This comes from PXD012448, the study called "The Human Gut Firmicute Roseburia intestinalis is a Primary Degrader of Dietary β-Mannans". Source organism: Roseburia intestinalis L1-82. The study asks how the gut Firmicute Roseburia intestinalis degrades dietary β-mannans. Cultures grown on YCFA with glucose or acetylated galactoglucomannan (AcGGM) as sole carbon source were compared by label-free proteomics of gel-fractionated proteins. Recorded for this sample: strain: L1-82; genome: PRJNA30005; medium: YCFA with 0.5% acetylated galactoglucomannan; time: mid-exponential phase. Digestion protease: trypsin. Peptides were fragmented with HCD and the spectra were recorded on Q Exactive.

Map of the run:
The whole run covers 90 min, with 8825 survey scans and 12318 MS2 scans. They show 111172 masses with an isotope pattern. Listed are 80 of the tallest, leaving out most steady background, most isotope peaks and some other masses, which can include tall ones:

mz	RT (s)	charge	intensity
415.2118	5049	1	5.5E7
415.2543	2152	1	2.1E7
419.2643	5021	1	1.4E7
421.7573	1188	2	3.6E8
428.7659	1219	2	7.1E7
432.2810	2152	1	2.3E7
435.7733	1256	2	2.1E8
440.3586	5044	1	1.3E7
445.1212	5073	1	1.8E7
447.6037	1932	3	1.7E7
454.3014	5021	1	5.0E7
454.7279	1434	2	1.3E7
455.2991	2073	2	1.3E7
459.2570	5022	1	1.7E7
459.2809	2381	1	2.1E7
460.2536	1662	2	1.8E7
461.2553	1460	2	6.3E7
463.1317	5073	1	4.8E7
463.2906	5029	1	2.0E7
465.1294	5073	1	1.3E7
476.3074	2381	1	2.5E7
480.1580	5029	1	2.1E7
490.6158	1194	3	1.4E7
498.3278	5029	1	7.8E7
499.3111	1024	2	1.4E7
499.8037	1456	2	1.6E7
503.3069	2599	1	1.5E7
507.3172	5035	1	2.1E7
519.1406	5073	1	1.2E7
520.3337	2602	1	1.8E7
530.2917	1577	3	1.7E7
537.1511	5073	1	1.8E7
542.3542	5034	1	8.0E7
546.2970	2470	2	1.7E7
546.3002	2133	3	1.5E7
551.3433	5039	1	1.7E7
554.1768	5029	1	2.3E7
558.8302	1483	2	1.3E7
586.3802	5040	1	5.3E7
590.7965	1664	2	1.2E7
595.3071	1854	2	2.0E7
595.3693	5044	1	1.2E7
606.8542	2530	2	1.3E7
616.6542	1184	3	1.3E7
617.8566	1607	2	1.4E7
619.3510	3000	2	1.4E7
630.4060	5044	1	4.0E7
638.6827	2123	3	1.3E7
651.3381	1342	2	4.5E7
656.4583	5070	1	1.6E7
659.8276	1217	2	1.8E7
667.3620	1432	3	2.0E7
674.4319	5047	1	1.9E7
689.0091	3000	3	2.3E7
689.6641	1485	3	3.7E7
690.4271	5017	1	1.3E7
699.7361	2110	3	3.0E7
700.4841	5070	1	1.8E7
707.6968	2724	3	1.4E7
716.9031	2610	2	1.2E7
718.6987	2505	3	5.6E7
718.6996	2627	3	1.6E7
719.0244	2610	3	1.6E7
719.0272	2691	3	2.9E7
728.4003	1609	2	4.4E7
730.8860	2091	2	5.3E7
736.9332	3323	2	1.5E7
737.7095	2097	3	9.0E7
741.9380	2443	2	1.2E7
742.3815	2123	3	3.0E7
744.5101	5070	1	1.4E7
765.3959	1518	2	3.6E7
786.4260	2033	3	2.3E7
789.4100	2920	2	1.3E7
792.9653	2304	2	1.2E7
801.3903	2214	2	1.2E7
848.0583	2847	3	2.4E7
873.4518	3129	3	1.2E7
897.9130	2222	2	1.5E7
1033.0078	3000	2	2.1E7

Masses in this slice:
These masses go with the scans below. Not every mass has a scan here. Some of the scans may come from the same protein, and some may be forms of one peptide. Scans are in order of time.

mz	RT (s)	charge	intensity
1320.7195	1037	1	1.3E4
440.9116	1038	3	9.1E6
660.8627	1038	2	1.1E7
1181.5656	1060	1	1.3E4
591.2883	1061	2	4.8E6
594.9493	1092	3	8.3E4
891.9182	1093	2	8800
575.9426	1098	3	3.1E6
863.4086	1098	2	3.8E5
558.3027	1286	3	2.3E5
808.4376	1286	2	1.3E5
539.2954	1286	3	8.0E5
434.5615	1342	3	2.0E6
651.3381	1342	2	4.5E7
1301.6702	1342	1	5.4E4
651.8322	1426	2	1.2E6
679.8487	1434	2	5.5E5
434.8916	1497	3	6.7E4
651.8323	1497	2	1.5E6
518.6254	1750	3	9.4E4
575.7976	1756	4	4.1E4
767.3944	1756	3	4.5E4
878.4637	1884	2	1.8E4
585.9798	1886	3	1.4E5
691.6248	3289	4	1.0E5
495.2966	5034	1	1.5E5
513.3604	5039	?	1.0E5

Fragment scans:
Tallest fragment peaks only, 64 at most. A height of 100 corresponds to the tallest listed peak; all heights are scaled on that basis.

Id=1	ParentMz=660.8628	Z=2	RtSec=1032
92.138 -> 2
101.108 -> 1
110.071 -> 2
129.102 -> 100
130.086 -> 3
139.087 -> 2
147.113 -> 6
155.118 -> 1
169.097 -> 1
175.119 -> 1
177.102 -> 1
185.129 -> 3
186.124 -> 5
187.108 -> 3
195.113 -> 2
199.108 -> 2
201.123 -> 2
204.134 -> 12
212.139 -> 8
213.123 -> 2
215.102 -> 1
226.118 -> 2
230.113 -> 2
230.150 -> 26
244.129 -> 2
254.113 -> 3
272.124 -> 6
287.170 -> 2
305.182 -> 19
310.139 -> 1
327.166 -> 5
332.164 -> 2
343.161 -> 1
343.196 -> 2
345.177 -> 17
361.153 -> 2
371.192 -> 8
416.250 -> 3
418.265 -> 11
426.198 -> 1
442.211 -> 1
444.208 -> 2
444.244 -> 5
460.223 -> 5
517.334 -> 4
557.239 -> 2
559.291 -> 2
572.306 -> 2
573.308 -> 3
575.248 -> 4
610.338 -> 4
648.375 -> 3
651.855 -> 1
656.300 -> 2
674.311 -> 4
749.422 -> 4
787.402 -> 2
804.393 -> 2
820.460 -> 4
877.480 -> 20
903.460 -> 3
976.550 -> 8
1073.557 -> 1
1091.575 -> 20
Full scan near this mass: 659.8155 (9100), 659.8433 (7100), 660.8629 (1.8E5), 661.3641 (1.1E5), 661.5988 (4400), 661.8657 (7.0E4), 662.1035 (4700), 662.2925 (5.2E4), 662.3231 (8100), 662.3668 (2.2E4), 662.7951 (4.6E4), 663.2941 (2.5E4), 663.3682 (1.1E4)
Peptide: TKDVGATMVITGK (0.99)
Protein: Membrane-associated protease 1 (RIL182_02785, C7GEE9)
Annotation: immonium K at 101.108; y1-H2O at 129.102; y1-NH3 at 130.086; y1 at 147.113; y2-H2O at 186.124; y2-NH3 at 187.108; y2 at 204.134; b2-H2O at 212.139; b2-NH3 at 213.123; DV internal at 215.102; GAT internal at 230.113; b2 at 230.150; KD internal at 244.129; DVG internal at 272.124; y3-H2O at 287.170; y3 at 305.182; b3-H2O at 327.166; TMV internal at 332.164; DVGA internal at 343.161; KDV internal at 343.196; b3 at 345.177; GATM internal at 361.153; a4 at 416.250; y4 at 418.265; b4 at 444.244; y5 at 517.334; b6 at 572.306; y12^2 at 610.338; y6 at 648.375; precursor-H2O^2 at 651.855; y7 at 749.422; b8 at 804.393; y8 at 820.460; y9 at 877.480; b9 at 903.460; y10 at 976.550; y11-H2O at 1073.557; y11 at 1091.575

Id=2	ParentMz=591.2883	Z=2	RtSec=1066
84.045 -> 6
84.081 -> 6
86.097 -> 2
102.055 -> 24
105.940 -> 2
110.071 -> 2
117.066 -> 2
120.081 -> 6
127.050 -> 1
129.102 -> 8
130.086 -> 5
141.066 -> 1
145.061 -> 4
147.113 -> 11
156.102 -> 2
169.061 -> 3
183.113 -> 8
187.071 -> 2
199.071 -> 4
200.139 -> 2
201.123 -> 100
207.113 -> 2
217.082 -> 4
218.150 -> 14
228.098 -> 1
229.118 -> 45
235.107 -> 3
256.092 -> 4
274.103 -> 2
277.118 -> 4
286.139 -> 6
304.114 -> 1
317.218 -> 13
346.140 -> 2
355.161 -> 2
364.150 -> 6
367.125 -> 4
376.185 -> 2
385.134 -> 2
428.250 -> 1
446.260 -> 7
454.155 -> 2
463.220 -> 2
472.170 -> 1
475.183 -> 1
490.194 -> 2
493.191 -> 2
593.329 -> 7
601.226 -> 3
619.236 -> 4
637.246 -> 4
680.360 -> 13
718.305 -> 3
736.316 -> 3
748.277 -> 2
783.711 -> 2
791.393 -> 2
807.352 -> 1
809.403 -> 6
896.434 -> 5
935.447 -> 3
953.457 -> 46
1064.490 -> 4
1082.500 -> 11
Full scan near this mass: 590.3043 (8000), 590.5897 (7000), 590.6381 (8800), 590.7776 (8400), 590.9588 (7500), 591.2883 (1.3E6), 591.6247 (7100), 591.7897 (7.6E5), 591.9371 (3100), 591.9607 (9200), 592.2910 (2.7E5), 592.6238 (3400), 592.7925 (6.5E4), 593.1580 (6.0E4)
Peptide: VEGSESFEVAK (0.99)
Protein: Membrane-associated protease 1 (RIL182_02785, C7GEE9)
Annotation: immonium E-H2O at 84.045; immonium K-NH3 at 84.081; immonium E at 102.055; GS-CO internal at 117.066; immonium F at 120.081; GS-H2O internal at 127.050; y1-H2O at 129.102; y1-NH3 at 130.086; GS internal at 145.061; y1 at 147.113; EG-H2O internal at 169.061; EG internal at 187.071; SE-H2O internal at 199.071; y2-H2O at 200.139; a2 at 201.123; SF-CO internal at 207.113; SE internal at 217.082; y2 at 218.150; b2 at 229.118; SF internal at 235.107; EGS-H2O internal at 256.092; EGS internal at 274.103; FE internal at 277.118; b3 at 286.139; SES internal at 304.114; y3 at 317.218; ESF-H2O internal at 346.140; b4-H2O at 355.161; ESF internal at 364.150; FEV internal at 376.185; y4-H2O at 428.250; y4 at 446.260; SFEV internal at 463.220; ESFE internal at 493.191; y5 at 593.329; y6 at 680.360; b7-H2O at 718.305; b7 at 736.316; y7-H2O at 791.393; y7 at 809.403; y8 at 896.434; y9-H2O at 935.447; y9 at 953.457; y10-H2O at 1064.490; y10 at 1082.500

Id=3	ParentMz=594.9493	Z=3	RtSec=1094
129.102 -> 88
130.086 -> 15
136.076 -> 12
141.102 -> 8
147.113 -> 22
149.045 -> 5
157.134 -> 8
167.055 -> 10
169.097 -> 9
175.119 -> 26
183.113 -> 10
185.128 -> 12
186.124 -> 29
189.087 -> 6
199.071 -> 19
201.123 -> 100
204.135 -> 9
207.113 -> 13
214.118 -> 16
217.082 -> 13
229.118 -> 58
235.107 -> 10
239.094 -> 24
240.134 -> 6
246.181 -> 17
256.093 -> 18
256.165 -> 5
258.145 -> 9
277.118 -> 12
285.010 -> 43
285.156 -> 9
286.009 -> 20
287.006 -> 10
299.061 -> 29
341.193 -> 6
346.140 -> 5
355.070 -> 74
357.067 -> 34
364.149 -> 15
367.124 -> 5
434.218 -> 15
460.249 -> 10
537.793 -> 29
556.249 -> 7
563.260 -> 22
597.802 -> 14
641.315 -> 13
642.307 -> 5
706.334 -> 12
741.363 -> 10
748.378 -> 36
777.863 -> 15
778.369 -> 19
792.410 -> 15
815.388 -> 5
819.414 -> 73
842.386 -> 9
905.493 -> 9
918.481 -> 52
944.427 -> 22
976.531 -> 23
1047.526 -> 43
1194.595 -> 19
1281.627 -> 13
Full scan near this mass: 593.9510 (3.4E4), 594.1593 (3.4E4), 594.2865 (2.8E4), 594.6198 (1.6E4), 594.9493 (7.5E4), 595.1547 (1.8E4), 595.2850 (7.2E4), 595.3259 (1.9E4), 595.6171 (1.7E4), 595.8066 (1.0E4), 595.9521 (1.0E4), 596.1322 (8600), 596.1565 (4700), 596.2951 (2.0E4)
Relative to scan 2, this peptide measures about 601.26 Da heavier. Recurring here: that scan's b2. Moved by the same mass: scan 2's y1 to 748.378 (y5 here), y2 to 819.414 (y6 here), y3 to 918.481 (y7 here), y4 to 1047.526 (y8 here), y5 to 1194.595 (y9 here).
Peptide: VEGSESFEVAK[Carbamidomethyl]EC[Carbamidomethyl]VR (0.90)
Protein: Membrane-associated protease 1 (RIL182_02785, C7GEE9)
Annotation: y1 at 175.119; a2 at 201.123; b2 at 229.118; a3 at 258.145; ESF-H2O internal at 346.140; ESF internal at 364.149; y3 at 434.218; y4 at 563.260; y9^2 at 597.802; y10^2 at 641.315; y5 at 748.378; y13^2 at 777.863; y13^2 isotope at 778.369; y6 at 819.414; y14^2 at 842.386; y7 at 918.481; y8 at 1047.526; y9 at 1194.595; y10 at 1281.627

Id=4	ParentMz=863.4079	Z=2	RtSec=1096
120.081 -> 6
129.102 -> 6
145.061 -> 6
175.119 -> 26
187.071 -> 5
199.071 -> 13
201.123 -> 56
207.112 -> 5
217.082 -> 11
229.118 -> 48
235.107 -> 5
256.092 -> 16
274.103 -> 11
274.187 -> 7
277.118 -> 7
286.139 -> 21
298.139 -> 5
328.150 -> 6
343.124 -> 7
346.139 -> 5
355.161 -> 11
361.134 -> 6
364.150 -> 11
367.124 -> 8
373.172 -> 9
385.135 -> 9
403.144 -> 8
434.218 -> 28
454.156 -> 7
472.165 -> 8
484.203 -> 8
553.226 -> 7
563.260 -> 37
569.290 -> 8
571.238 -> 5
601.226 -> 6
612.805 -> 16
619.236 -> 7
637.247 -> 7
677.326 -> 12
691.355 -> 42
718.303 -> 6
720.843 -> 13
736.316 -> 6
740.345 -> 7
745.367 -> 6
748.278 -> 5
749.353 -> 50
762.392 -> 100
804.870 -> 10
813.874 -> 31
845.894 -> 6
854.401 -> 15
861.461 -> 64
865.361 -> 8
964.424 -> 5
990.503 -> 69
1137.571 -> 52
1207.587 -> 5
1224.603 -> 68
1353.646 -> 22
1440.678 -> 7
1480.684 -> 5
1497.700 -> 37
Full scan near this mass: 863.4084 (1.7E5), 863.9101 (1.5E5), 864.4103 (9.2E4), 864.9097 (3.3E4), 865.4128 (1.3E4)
Against scan 3, this peptide measures about 57.02 Da lighter. Recurring here: that scan's b2, y1, y3 and y4. Shifted by that mass: scan 3's y5 to 691.355, y6 to 762.392, y7 to 861.461, y8 to 990.503, y9 to 1137.571.
Peptide: VEGSESFEVAKEC[Carbamidomethyl]VR (0.99)
Protein: Membrane-associated protease 1 (RIL182_02785, C7GEE9)
Annotation: immonium F at 120.081; GS internal at 145.061; y1 at 175.119; EG internal at 187.071; SE-H2O internal at 199.071; a2 at 201.123; SF-CO internal at 207.112; SE internal at 217.082; b2 at 229.118; SF internal at 235.107; EGS-H2O internal at 256.092; EGS internal at 274.103; y2 at 274.187; FE internal at 277.118; b3 at 286.139; ESF-H2O internal at 346.139; b4-H2O at 355.161; GSES internal at 361.134; ESF internal at 364.150; b4 at 373.172; EGSE internal at 403.144; y3 at 434.218; b5-H2O at 484.203; y4 at 563.260; y9^2 at 569.290; b6-H2O at 571.238; y10^2 at 612.805; y11^2 at 677.326; y5 at 691.355; b7-H2O at 718.303; y12^2 at 720.843; b7 at 736.316; y13-H2O^2 at 740.345; y6-NH3 at 745.367; y13^2 at 749.353; y6 at 762.392; y14-H2O^2 at 804.870; y14^2 at 813.874; precursor-H2O^2 at 854.401; y7 at 861.461; b8 at 865.361; b9 at 964.424; y8 at 990.503; y9 at 1137.571; y10-NH3 at 1207.587; y10 at 1224.603; y11 at 1353.646; y12 at 1440.678; y13-NH3 at 1480.684; y13 at 1497.700

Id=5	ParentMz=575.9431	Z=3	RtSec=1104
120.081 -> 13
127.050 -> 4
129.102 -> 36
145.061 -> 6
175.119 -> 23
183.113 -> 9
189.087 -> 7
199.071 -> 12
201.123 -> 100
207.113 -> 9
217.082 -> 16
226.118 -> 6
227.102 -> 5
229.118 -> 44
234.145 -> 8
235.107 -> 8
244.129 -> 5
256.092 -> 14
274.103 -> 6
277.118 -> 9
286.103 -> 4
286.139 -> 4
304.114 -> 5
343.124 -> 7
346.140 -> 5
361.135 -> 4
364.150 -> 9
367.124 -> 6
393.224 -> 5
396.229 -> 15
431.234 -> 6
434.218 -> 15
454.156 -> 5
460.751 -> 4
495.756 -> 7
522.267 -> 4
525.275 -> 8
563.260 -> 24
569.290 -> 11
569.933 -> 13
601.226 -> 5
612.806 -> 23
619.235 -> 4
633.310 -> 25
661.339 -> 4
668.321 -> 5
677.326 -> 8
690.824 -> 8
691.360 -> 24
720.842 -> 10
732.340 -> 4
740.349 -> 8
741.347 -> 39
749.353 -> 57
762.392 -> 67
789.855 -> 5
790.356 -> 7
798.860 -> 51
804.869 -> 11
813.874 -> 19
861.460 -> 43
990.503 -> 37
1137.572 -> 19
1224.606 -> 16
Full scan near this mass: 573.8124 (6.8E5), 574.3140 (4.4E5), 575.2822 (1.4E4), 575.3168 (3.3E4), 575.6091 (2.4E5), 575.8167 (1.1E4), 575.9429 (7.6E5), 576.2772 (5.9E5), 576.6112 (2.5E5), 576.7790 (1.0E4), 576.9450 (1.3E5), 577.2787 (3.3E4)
Same neutral mass as scan 4, in a different charge state and at about the same time. The peaks in common include that scan's y9, y9^2, y10, y10^2, y11^2, y12^2, y13^2 and y14^2.
Peptide: VEGSESFEVAKEC[Carbamidomethyl]VR (0.99)
Protein: Membrane-associated protease 1 (RIL182_02785, C7GEE9)
Annotation: immonium F at 120.081; GS-H2O internal at 127.050; GS internal at 145.061; y1 at 175.119; SE-CO internal at 189.087; SE-H2O internal at 199.071; a2 at 201.123; SF-CO internal at 207.113; SE internal at 217.082; b2 at 229.118; SF internal at 235.107; EGS-H2O internal at 256.092; EGS internal at 274.103; FE internal at 277.118; SES-H2O internal at 286.103; b3 at 286.139; SES internal at 304.114; ESF-H2O internal at 346.140; GSES internal at 361.135; ESF internal at 364.150; y7^2 at 431.234; y3 at 434.218; y8^2 at 495.756; y4 at 563.260; y9^2 at 569.290; precursor-H2O^3 at 569.933; y10^2 at 612.806; y11-H2O^2 at 668.321; y11^2 at 677.326; y5 at 691.360; y12^2 at 720.842; y13-H2O^2 at 740.349; y13^2 at 749.353; y6 at 762.392; y14-H2O^2 at 804.869; y14^2 at 813.874; y7 at 861.460; y8 at 990.503; y9 at 1137.572; y10 at 1224.606

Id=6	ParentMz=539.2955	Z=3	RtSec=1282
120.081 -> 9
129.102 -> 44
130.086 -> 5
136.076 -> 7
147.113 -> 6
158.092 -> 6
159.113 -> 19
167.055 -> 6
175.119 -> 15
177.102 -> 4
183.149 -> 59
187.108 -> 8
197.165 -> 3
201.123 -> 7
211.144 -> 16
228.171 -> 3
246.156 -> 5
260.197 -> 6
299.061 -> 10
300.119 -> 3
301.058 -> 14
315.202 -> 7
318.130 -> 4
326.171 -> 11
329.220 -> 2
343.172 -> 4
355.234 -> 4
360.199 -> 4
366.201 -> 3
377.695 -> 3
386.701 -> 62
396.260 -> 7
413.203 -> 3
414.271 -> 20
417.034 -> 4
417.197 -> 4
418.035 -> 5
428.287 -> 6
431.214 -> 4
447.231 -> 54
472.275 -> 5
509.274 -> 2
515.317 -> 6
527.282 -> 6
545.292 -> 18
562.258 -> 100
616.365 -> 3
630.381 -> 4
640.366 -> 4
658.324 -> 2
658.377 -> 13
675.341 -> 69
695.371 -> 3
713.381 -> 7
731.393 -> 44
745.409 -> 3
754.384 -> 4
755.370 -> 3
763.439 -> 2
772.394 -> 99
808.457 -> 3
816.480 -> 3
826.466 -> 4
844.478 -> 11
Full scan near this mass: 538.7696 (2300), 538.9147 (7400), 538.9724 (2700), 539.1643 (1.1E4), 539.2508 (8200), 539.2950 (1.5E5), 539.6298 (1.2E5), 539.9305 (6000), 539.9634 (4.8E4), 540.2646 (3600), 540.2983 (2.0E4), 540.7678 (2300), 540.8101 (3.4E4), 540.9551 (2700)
Peptide: SVKVTTDIPLDSNAR (0.99)
Protein: Membrane-associated protease 1 (RIL182_02785, C7GEE9)
Annotation: y1-NH3 at 158.092; a2 at 159.113; y1 at 175.119; IP-CO internal at 183.149; b2 at 187.108; VT internal at 201.123; IP internal at 211.144; VK internal at 228.171; y2 at 246.156; TTD-H2O internal at 300.119; b3 at 315.202; TTD internal at 318.130; DIP internal at 326.171; KVT internal at 329.220; y3-NH3 at 343.172; y3 at 360.199; b7^2 at 366.201; y7-H2O^2 at 377.695; y7^2 at 386.701; b4-H2O at 396.260; PLDS internal at 413.203; b4 at 414.271; VTTD internal at 417.197; VKVT internal at 428.287; TTDI internal at 431.214; y4 at 447.231; b5 at 515.317; y5 at 562.258; b6 at 616.365; y6 at 675.341; b7-H2O at 713.381; b7 at 731.393; y7-H2O at 754.384; y7-NH3 at 755.370; y7 at 772.394; a8 at 816.480; b8-H2O at 826.466; b8 at 844.478

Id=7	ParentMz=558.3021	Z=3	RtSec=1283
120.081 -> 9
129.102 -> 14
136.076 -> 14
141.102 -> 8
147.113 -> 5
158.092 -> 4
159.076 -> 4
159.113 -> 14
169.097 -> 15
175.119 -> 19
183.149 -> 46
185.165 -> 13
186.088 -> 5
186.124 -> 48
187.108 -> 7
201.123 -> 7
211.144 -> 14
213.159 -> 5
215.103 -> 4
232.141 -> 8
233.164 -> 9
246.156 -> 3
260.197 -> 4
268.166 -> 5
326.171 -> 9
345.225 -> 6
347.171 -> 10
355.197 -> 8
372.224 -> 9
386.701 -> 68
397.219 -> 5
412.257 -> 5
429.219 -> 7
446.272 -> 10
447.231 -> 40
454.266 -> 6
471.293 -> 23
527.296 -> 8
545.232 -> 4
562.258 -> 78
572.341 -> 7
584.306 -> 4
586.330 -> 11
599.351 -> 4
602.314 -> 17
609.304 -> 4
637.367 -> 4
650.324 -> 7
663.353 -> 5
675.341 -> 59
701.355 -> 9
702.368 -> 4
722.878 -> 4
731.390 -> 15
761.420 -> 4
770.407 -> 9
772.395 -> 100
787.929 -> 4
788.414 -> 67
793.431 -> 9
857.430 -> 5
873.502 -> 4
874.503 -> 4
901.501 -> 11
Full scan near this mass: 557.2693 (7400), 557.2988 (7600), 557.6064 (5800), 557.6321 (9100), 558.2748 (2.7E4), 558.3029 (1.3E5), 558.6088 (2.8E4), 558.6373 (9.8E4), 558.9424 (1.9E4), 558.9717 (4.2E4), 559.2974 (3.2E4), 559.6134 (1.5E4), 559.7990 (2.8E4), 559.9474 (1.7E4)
Relative to scan 6, the neutral mass is about 57.02 Da heavier. Recurring here: scan 6's b2, y1, y2, y4, y5, y6, y7 and y7^2. Shifted by that mass: that scan's b3 to 372.224, b4 to 471.293, b5 to 572.341, b7 to 788.414, b8 to 901.501.
Peptide: SVK[Carbamidomethyl]VTTDIPLDSNAR (0.80) / [Carbamidomethyl]-SVKVTTDIPLDSNAR (0.05)
Positional isomers that this scan does not fully resolve.
Protein: Membrane-associated protease 1 (RIL182_02785, C7GEE9)
Annotation under the best match: y1-NH3 at 158.092; a2 at 159.113; b2-H2O at 169.097; y1 at 175.119; IP-CO internal at 183.149; NA internal at 186.088; b2 at 187.108; VT internal at 201.123; IP internal at 211.144; y2 at 246.156; DIP internal at 326.171; b3-NH3 at 355.197; b3 at 372.224; y7^2 at 386.701; y4-H2O at 429.219; y4 at 447.231; b4-NH3 at 454.266; b4 at 471.293; y5-NH3 at 545.232; y5 at 562.258; b5 at 572.341; y6 at 675.341; b7-H2O at 770.407; y7 at 772.395; b7 at 788.414; y14^2 at 793.431; a8 at 873.502; a8 isotope at 874.503; b8 at 901.501

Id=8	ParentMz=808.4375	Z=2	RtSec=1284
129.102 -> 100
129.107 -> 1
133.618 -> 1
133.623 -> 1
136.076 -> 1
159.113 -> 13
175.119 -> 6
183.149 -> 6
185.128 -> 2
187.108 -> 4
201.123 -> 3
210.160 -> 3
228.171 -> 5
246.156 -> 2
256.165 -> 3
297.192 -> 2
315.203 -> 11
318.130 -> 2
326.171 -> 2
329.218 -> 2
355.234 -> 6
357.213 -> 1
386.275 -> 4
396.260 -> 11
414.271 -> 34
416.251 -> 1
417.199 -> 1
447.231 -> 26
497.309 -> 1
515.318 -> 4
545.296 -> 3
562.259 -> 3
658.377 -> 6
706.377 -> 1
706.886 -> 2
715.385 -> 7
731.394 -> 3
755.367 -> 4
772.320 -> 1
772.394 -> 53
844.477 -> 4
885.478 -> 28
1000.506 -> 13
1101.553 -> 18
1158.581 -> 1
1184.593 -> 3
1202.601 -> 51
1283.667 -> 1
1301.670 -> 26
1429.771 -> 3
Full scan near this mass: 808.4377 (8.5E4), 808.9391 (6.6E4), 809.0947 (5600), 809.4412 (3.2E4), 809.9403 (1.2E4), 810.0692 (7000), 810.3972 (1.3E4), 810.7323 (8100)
The same neutral mass as scan 6, at another charge and at about the same time. The peaks in common include scan 6's b5, b7, b8, y1, y2, y4, y5 and y7.
Peptide: SVKVTTDIPLDSNAR (0.99)
Protein: Membrane-associated protease 1 (RIL182_02785, C7GEE9)
Annotation: a2 at 159.113; y1 at 175.119; b2 at 187.108; VT internal at 201.123; VK internal at 228.171; y2 at 246.156; b3-H2O at 297.192; b3 at 315.203; TTD internal at 318.130; DIP internal at 326.171; KVT internal at 329.218; a4 at 386.275; b4-H2O at 396.260; b4 at 414.271; VTTD internal at 417.199; y4 at 447.231; b5-H2O at 497.309; b5 at 515.318; y5 at 562.259; y13-H2O^2 at 706.377; y13^2 at 715.385; b7 at 731.394; y7-NH3 at 755.367; y7 at 772.394; b8 at 844.477; y8 at 885.478; y9 at 1000.506; y10 at 1101.553; y11-H2O at 1184.593; y11 at 1202.601; y12-H2O at 1283.667; y12 at 1301.670; y13 at 1429.771

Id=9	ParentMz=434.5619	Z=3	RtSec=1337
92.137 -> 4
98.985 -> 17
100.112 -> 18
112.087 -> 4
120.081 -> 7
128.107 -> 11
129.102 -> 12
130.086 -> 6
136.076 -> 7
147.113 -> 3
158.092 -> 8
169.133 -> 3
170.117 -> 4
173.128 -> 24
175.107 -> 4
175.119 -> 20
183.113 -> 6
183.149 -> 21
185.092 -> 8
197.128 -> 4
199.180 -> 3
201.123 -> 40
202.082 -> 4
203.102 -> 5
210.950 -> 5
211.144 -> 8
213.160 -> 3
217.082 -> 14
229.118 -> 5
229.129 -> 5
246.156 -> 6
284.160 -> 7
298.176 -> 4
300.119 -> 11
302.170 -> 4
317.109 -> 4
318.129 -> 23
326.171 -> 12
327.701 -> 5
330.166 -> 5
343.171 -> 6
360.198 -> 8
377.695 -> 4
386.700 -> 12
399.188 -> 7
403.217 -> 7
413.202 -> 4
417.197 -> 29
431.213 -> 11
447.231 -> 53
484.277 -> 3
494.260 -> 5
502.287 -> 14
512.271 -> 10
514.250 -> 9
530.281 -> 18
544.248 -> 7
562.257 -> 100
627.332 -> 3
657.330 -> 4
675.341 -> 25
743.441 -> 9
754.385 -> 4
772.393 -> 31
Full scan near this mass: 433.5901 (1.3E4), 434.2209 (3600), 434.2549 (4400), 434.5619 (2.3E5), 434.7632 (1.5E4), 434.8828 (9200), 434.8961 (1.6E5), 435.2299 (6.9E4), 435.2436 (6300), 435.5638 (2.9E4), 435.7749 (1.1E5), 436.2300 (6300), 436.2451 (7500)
Relative to scan 8, this peptide measures about 314.20 Da lighter. Recurring here: scan 8's y1, y2, y4, y5 and y7. Shifted by that mass: scan 8's b5 to 201.123 (b2 here), b7 to 417.197 (b4 here), b8 to 530.281 (b5 here).
Peptide: VTTDIPLDSNAR (0.99)
Protein: Membrane-associated protease 1 (RIL182_02785, C7GEE9)
Annotation: immonium R-NH3 at 112.087; y1-NH3 at 158.092; a2 at 173.128; TT-CO internal at 175.107; y1 at 175.119; b2-H2O at 183.113; IP-CO internal at 183.149; TT-H2O internal at 185.092; b2 at 201.123; SN internal at 202.082; TT internal at 203.102; IP internal at 211.144; TD internal at 217.082; DI internal at 229.118; y2-NH3 at 229.129; y2 at 246.156; b3-H2O at 284.160; TTD-H2O internal at 300.119; b3 at 302.170; DSN internal at 317.109; TTD internal at 318.129; DIP internal at 326.171; TDI internal at 330.166; y3-NH3 at 343.171; y3 at 360.198; y7-H2O^2 at 377.695; y7^2 at 386.700; b4-H2O at 399.188; PLDS internal at 413.202; b4 at 417.197; TTDI internal at 431.213; y4 at 447.231; a5 at 502.287; b5-H2O at 512.271; b5 at 530.281; y5-H2O at 544.248; y5 at 562.257; b6 at 627.332; y6-H2O at 657.330; y6 at 675.341; y7-H2O at 754.385; y7 at 772.393

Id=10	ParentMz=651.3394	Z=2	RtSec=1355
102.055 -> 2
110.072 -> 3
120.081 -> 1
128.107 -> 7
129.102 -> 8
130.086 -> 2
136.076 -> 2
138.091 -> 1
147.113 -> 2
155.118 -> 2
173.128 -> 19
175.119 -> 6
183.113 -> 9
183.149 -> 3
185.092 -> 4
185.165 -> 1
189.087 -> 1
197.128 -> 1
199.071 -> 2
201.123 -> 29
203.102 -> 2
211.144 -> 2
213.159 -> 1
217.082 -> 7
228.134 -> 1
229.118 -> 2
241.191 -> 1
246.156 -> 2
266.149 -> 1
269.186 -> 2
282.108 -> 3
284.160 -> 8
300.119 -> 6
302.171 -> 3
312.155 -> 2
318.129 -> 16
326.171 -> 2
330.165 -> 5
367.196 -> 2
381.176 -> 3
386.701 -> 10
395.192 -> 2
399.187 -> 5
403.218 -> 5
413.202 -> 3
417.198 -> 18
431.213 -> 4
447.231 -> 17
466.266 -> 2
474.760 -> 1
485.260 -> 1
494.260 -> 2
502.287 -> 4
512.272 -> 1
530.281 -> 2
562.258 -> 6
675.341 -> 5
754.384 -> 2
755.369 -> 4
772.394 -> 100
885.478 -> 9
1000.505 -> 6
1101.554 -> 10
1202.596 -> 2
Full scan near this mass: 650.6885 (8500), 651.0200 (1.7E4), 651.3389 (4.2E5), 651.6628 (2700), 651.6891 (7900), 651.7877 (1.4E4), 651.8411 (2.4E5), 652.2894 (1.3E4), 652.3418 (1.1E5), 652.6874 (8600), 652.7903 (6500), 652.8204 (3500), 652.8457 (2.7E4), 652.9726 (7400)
The same neutral mass as scan 9, at another charge and at about the same time. The peaks in common include scan 9's b5, y1, y2, y4, y5, y6, y7 and y7^2.
Peptide: VTTDIPLDSNAR (0.99)
Protein: Membrane-associated protease 1 (RIL182_02785, C7GEE9)
Annotation: a2 at 173.128; y1 at 175.119; b2-H2O at 183.113; IP-CO internal at 183.149; TT-H2O internal at 185.092; TD-CO internal at 189.087; TD-H2O internal at 199.071; b2 at 201.123; TT internal at 203.102; IP internal at 211.144; TD internal at 217.082; DI internal at 229.118; y2 at 246.156; b3-H2O at 284.160; TTD-H2O internal at 300.119; b3 at 302.171; TDI-H2O internal at 312.155; TTD internal at 318.129; DIP internal at 326.171; TDI internal at 330.165; y7^2 at 386.701; b4-H2O at 399.187; PLDS internal at 413.202; b4 at 417.198; TTDI internal at 431.213; y4 at 447.231; a5 at 502.287; b5-H2O at 512.272; b5 at 530.281; y5 at 562.258; y6 at 675.341; y7-H2O at 754.384; y7-NH3 at 755.369; y7 at 772.394; y8 at 885.478; y9 at 1000.505; y10 at 1101.554; y11 at 1202.596

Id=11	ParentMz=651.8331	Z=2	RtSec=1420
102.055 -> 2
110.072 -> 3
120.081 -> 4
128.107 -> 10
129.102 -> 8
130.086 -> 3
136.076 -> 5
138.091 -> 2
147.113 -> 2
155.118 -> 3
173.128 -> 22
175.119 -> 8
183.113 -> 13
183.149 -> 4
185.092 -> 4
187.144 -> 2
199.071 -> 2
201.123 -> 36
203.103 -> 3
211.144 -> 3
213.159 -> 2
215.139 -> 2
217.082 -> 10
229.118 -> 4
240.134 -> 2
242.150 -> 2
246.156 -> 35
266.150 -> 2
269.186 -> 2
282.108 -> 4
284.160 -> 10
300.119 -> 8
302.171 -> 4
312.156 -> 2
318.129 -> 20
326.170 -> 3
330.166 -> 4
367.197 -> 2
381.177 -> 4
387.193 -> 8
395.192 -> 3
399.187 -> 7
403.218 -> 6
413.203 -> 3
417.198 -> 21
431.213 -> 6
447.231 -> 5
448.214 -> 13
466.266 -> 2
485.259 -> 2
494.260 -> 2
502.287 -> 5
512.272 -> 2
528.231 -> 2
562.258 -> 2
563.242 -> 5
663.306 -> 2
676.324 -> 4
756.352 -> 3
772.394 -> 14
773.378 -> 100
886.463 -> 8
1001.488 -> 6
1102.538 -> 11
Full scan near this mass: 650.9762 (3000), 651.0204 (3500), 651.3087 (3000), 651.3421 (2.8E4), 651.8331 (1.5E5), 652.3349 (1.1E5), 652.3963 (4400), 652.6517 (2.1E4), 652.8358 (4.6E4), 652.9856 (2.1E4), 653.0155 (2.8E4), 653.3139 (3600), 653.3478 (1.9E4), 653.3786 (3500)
Compared with scan 10, this peptide measures about 0.99 Da heavier. The peaks in common include scan 10's b2, b3, b4, y1 and y2. Shifted by that mass, divided by the ion's charge: that scan's y4 to 448.214, y5 to 563.242, y6 to 676.324, y7 to 773.378, y7^2 to 387.193.
Peptide: VTTDIPLDSN[Deamidated]AR (0.99)
Protein: Membrane-associated protease 1 (RIL182_02785, C7GEE9)
Annotation: a2 at 173.128; y1 at 175.119; b2-H2O at 183.113; IP-CO internal at 183.149; TT-H2O internal at 185.092; TD-H2O internal at 199.071; b2 at 201.123; TT internal at 203.103; IP internal at 211.144; TD internal at 217.082; DI internal at 229.118; y2 at 246.156; b3-H2O at 284.160; TTD-H2O internal at 300.119; b3 at 302.171; TDI-H2O internal at 312.156; TTD internal at 318.129; DIP internal at 326.170; TDI internal at 330.166; y7^2 at 387.193; b4-H2O at 399.187; PLDS internal at 413.203; b4 at 417.198; TTDI internal at 431.213; y4 at 448.214; b5-H2O at 512.272; PLDSN[Deamidated] internal at 528.231; y5 at 563.242; y6 at 676.324; y7-NH3 at 756.352; y7 at 773.378; y8 at 886.463; y9 at 1001.488; y10 at 1102.538

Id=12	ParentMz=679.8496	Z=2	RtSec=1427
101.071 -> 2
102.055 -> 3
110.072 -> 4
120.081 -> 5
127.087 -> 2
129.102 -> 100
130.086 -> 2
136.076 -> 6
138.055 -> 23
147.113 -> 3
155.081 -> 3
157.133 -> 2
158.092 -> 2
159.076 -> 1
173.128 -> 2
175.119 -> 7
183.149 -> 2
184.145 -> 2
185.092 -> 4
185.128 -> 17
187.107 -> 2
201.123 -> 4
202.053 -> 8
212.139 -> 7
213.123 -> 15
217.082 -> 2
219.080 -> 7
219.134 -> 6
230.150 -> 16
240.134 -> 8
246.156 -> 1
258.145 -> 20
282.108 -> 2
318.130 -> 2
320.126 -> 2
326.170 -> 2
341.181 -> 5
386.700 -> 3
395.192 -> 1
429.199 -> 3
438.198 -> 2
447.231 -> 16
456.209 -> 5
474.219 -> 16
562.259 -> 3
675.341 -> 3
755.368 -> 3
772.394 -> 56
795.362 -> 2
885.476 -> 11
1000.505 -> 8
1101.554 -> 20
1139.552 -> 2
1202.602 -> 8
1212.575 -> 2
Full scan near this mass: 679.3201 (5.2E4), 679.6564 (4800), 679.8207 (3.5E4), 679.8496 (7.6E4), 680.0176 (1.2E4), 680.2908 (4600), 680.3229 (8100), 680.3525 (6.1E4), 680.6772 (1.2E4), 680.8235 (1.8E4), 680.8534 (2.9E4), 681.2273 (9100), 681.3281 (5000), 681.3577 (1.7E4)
Compared with scan 10, this peptide measures about 57.02 Da heavier. The peaks in common include that scan's y5, y6, y7, y7^2, y8, y9, y10 and y11. Moved by the same mass: that scan's b2 to 258.145, b4 to 474.219.
Peptide: [Carbamidomethyl]-VTTDIPLDSNAR (0.85)
Protein: Membrane-associated protease 1 (RIL182_02785, C7GEE9)
Annotation: a1 at 129.102; y1-NH3 at 158.092; y1 at 175.119; TD internal at 217.082; a2 at 230.150; b2-H2O at 240.134; y2 at 246.156; b2 at 258.145; TTD internal at 318.130; DIP internal at 326.170; b3-H2O at 341.181; y7^2 at 386.700; y4 at 447.231; b4-H2O at 456.209; b4 at 474.219; y5 at 562.259; y6 at 675.341; y7-NH3 at 755.368; y7 at 772.394; y8 at 885.476; y9 at 1000.505; y10 at 1101.554; y11 at 1202.602

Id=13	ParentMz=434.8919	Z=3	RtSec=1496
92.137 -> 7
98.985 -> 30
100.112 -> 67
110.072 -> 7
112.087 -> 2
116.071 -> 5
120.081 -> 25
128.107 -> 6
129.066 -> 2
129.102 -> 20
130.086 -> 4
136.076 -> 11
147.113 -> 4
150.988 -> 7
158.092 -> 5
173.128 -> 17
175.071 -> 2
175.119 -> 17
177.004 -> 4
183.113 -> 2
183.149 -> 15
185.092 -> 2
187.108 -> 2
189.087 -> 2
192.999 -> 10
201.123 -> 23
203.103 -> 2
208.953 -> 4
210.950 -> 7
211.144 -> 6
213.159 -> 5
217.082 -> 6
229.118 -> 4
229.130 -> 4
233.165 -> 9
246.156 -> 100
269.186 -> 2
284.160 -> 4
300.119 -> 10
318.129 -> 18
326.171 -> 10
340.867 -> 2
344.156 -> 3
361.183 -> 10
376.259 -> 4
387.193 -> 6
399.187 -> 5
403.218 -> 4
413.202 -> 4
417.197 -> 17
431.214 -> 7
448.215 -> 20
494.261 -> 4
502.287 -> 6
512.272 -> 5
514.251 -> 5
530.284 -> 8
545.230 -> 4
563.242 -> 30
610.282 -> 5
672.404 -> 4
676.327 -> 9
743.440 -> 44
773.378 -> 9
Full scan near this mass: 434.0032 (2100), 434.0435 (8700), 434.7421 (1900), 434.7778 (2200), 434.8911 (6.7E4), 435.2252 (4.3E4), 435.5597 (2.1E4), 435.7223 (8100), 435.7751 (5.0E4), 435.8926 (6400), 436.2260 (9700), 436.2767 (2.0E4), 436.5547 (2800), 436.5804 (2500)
The same neutral mass as scan 11, at another charge. The peaks in common include that scan's b4, y1, y2, y4, y5, y6, y7 and y7^2.
Peptide: VTTDIPLDSN[Deamidated]AR (0.99)
Protein: Membrane-associated protease 1 (RIL182_02785, C7GEE9)
Annotation: immonium R-NH3 at 112.087; y1-NH3 at 158.092; a2 at 173.128; y1 at 175.119; b2-H2O at 183.113; IP-CO internal at 183.149; TT-H2O internal at 185.092; TD-CO internal at 189.087; b2 at 201.123; TT internal at 203.103; IP internal at 211.144; TD internal at 217.082; DI internal at 229.118; y2-NH3 at 229.130; y2 at 246.156; b3-H2O at 284.160; TTD-H2O internal at 300.119; TTD internal at 318.129; DIP internal at 326.171; y3-NH3 at 344.156; y3 at 361.183; y7^2 at 387.193; b4-H2O at 399.187; PLDS internal at 413.202; b4 at 417.197; TTDI internal at 431.214; y4 at 448.215; a5 at 502.287; b5-H2O at 512.272; b5 at 530.284; y5-H2O at 545.230; y5 at 563.242; y6 at 676.327; y7 at 773.378

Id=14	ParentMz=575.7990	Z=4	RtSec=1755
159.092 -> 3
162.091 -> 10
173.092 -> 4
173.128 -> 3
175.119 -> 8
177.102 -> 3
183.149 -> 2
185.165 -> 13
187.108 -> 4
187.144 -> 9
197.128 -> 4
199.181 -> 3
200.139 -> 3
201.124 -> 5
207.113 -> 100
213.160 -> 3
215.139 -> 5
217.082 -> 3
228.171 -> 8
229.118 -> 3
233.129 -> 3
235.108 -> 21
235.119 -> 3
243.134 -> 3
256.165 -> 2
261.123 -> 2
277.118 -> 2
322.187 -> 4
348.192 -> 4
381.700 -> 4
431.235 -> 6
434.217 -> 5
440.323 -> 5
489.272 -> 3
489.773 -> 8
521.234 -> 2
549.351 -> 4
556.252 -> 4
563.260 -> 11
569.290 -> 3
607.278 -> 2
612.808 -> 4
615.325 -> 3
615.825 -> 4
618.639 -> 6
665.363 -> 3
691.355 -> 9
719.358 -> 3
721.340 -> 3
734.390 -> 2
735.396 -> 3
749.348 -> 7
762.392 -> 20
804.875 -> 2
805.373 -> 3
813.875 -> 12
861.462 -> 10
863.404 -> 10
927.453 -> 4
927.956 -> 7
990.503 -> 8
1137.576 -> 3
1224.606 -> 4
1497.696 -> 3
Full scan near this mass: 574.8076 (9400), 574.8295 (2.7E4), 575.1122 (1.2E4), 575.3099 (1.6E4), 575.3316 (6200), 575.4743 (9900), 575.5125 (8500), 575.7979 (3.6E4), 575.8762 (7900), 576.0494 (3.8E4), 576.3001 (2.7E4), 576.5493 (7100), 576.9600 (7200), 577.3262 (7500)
Relative to scan 3, the neutral mass is about 517.34 Da heavier. Shared peaks include scan 3's y1, y3 and y4.
Peptide: SFLVKVEGSESFEVAKEC[Carbamidomethyl]VR (0.99)
Protein: Membrane-associated protease 1 (RIL182_02785, C7GEE9)
Annotation: y1 at 175.119; LV-CO internal at 185.165; AK internal at 200.139; VE-CO internal at 201.124; a2 at 207.113; LV internal at 213.160; SE internal at 217.082; VK internal at 228.171; VE internal at 229.118; b2 at 235.108; FE internal at 277.118; b3 at 348.192; y6^2 at 381.700; y7^2 at 431.235; y3 at 434.217; LVKV internal at 440.323; y4 at 563.260; y9^2 at 569.290; y10^2 at 612.808; y16^3 at 618.639; y5 at 691.355; y13^2 at 749.348; y6 at 762.392; y14-H2O^2 at 804.875; y14-H2O^2 isotope at 805.373; y14^2 at 813.875; y7 at 861.462; y15^2 at 863.404; y16^2 at 927.453; y16^2 isotope at 927.956; y8 at 990.503; y9 at 1137.576; y10 at 1224.606; y13 at 1497.696

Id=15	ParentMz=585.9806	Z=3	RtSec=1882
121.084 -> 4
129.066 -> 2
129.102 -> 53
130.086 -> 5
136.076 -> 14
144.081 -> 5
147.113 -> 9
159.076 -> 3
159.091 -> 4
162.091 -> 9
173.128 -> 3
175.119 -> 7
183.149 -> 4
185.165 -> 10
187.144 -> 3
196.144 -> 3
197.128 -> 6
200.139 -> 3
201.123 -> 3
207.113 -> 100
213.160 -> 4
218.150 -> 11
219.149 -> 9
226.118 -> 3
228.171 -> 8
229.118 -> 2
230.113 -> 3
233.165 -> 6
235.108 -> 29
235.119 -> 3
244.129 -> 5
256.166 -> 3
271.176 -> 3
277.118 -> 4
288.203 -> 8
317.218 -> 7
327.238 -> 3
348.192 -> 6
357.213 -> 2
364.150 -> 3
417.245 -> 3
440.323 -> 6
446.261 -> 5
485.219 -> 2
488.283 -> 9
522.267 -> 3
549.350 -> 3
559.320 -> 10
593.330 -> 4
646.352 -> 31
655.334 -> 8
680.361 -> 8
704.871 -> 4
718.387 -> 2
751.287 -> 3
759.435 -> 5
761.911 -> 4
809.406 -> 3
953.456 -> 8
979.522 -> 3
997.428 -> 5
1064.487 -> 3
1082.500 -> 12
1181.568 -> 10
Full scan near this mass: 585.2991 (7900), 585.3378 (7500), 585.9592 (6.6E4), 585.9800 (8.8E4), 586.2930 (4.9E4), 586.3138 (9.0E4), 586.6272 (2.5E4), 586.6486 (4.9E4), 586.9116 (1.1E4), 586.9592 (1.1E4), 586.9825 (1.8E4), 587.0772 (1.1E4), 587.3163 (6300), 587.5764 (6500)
Relative to scan 14, the neutral mass is about 544.25 Da lighter. Recurring here: scan 14's b2 and b3. Shifted by that mass: that scan's y5 to 147.113 (y1 here), y6 to 218.150 (y2 here), y7 to 317.218 (y3 here), y8 to 446.261 (y4 here), y9 to 593.330 (y5 here).
Peptide: SFLVKVEGSESFEVAK (0.99)
Protein: Membrane-associated protease 1 (RIL182_02785, C7GEE9)
Annotation: y1-H2O at 129.102; y1-NH3 at 130.086; y1 at 147.113; LV-CO internal at 185.165; y2-H2O at 200.139; y2-NH3 at 201.123; a2 at 207.113; LV internal at 213.160; y2 at 218.150; VK internal at 228.171; VE internal at 229.118; b2 at 235.108; FE internal at 277.118; y3 at 317.218; VKV internal at 327.238; b3 at 348.192; KVE internal at 357.213; ESF internal at 364.150; LVKV internal at 440.323; y4 at 446.261; y5 at 593.330; y12^2 at 655.334; y6 at 680.361; y13^2 at 704.871; y7 at 809.406; y9 at 953.456; y10-H2O at 1064.487; y10 at 1082.500; y11 at 1181.568

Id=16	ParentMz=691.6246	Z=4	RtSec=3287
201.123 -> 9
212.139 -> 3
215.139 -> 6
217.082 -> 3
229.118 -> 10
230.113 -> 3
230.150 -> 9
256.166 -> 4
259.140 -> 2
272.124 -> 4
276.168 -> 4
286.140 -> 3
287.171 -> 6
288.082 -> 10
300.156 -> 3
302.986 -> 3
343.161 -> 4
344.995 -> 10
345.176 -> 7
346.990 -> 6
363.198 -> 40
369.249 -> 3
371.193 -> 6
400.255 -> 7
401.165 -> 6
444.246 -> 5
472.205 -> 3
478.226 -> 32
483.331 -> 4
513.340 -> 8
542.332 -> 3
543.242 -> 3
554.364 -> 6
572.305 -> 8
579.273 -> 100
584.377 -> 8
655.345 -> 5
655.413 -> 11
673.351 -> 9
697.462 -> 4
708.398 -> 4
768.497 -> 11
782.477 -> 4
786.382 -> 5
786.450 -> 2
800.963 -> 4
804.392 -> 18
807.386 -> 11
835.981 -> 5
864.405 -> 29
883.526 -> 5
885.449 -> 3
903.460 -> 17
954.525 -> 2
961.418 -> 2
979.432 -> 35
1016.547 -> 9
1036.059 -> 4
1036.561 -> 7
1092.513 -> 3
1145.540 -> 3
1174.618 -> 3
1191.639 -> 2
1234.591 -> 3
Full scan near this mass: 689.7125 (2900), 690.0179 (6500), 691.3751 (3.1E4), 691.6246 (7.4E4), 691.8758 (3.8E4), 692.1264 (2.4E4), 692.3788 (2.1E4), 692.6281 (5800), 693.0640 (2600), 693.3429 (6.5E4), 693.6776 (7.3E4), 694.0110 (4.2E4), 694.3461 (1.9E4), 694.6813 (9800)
Peptide: TKDVGATMVITGKILAALDGDITDSTR via the M+1 peak (0.99)
Protein: Membrane-associated protease 1 (RIL182_02785, C7GEE9)
Annotation: LD-CO internal at 201.123; b2-H2O at 212.139; IT internal at 215.139; TD internal at 217.082; LD internal at 229.118; GAT internal at 230.113; b2 at 230.150; LAA internal at 256.166; y2-NH3 at 259.140; DVG internal at 272.124; y2 at 276.168; LDG internal at 286.140; TGK internal at 287.171; DGD internal at 288.082; ALD internal at 300.156; DVGA internal at 343.161; b3 at 345.176; y3 at 363.198; ILAA internal at 369.249; AALD internal at 371.193; ITGK internal at 400.255; LDGD internal at 401.165; b4 at 444.246; y4 at 478.226; b6 at 572.305; y5 at 579.273; b7-H2O at 655.345; b7 at 673.351; b14^2 at 708.398; b8-H2O at 786.382; b8 at 804.392; y7 at 807.386; b17^2 at 835.981; y8 at 864.405; b9-H2O at 885.449; b9 at 903.460; y9-H2O at 961.418; y9 at 979.432; b10 at 1016.547; b21^2 at 1036.059; y20-H2O^2 at 1036.561; y10 at 1092.513; y11-H2O at 1145.540; b12 at 1174.618; b24-H2O^2 at 1191.639; y12 at 1234.591

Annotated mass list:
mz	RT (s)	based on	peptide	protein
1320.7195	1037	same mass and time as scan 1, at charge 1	TKDVGATMVITGK	Membrane-associated protease 1 (C7GEE9)
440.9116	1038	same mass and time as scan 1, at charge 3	TKDVGATMVITGK	Membrane-associated protease 1 (C7GEE9)
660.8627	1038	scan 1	TKDVGATMVITGK	Membrane-associated protease 1 (C7GEE9)
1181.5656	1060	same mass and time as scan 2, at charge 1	VEGSESFEVAK	Membrane-associated protease 1 (C7GEE9)
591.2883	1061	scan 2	VEGSESFEVAK	Membrane-associated protease 1 (C7GEE9)
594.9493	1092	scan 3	VEGSESFEVAK[Carbamidomethyl]EC[Carbamidomethyl]VR	Membrane-associated protease 1 (C7GEE9)
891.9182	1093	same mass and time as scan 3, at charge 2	VEGSESFEVAK[Carbamidomethyl]EC[Carbamidomethyl]VR	Membrane-associated protease 1 (C7GEE9)
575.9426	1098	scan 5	VEGSESFEVAKEC[Carbamidomethyl]VR	Membrane-associated protease 1 (C7GEE9)
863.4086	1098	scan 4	VEGSESFEVAKEC[Carbamidomethyl]VR	Membrane-associated protease 1 (C7GEE9)
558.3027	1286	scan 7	SVK[Carbamidomethyl]VTTDIPLDSNAR (site uncertain)	Membrane-associated protease 1 (C7GEE9)
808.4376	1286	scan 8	SVKVTTDIPLDSNAR	Membrane-associated protease 1 (C7GEE9)
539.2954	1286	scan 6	SVKVTTDIPLDSNAR	Membrane-associated protease 1 (C7GEE9)
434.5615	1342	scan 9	VTTDIPLDSNAR	Membrane-associated protease 1 (C7GEE9)
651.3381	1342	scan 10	VTTDIPLDSNAR	Membrane-associated protease 1 (C7GEE9)
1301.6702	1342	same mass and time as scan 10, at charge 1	VTTDIPLDSNAR	Membrane-associated protease 1 (C7GEE9)
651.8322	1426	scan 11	VTTDIPLDSN[Deamidated]AR	Membrane-associated protease 1 (C7GEE9)
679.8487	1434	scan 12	[Carbamidomethyl]-VTTDIPLDSNAR	Membrane-associated protease 1 (C7GEE9)
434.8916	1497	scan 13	VTTDIPLDSN[Deamidated]AR	Membrane-associated protease 1 (C7GEE9)
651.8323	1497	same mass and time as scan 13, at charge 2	VTTDIPLDSN[Deamidated]AR	Membrane-associated protease 1 (C7GEE9)
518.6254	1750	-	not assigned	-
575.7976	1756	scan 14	SFLVKVEGSESFEVAKEC[Carbamidomethyl]VR	Membrane-associated protease 1 (C7GEE9)
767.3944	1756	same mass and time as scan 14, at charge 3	SFLVKVEGSESFEVAKEC[Carbamidomethyl]VR	Membrane-associated protease 1 (C7GEE9)
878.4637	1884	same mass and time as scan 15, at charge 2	SFLVKVEGSESFEVAK	Membrane-associated protease 1 (C7GEE9)
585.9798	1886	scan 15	SFLVKVEGSESFEVAK	Membrane-associated protease 1 (C7GEE9)
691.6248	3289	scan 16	TKDVGATMVITGKILAALDGDITDSTR via the M+1 peak	Membrane-associated protease 1 (C7GEE9)
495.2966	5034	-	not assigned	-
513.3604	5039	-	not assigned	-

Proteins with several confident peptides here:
- Scans 1, 2, 3, 4, 5, 6, 7, 8, 9, 10, 11, 12, 13, 14, 15 and 16: 8 peptides of Membrane-associated protease 1 (RIL182_02785, C7GEE9). These scans cover residues 2-63 of its 141 residues.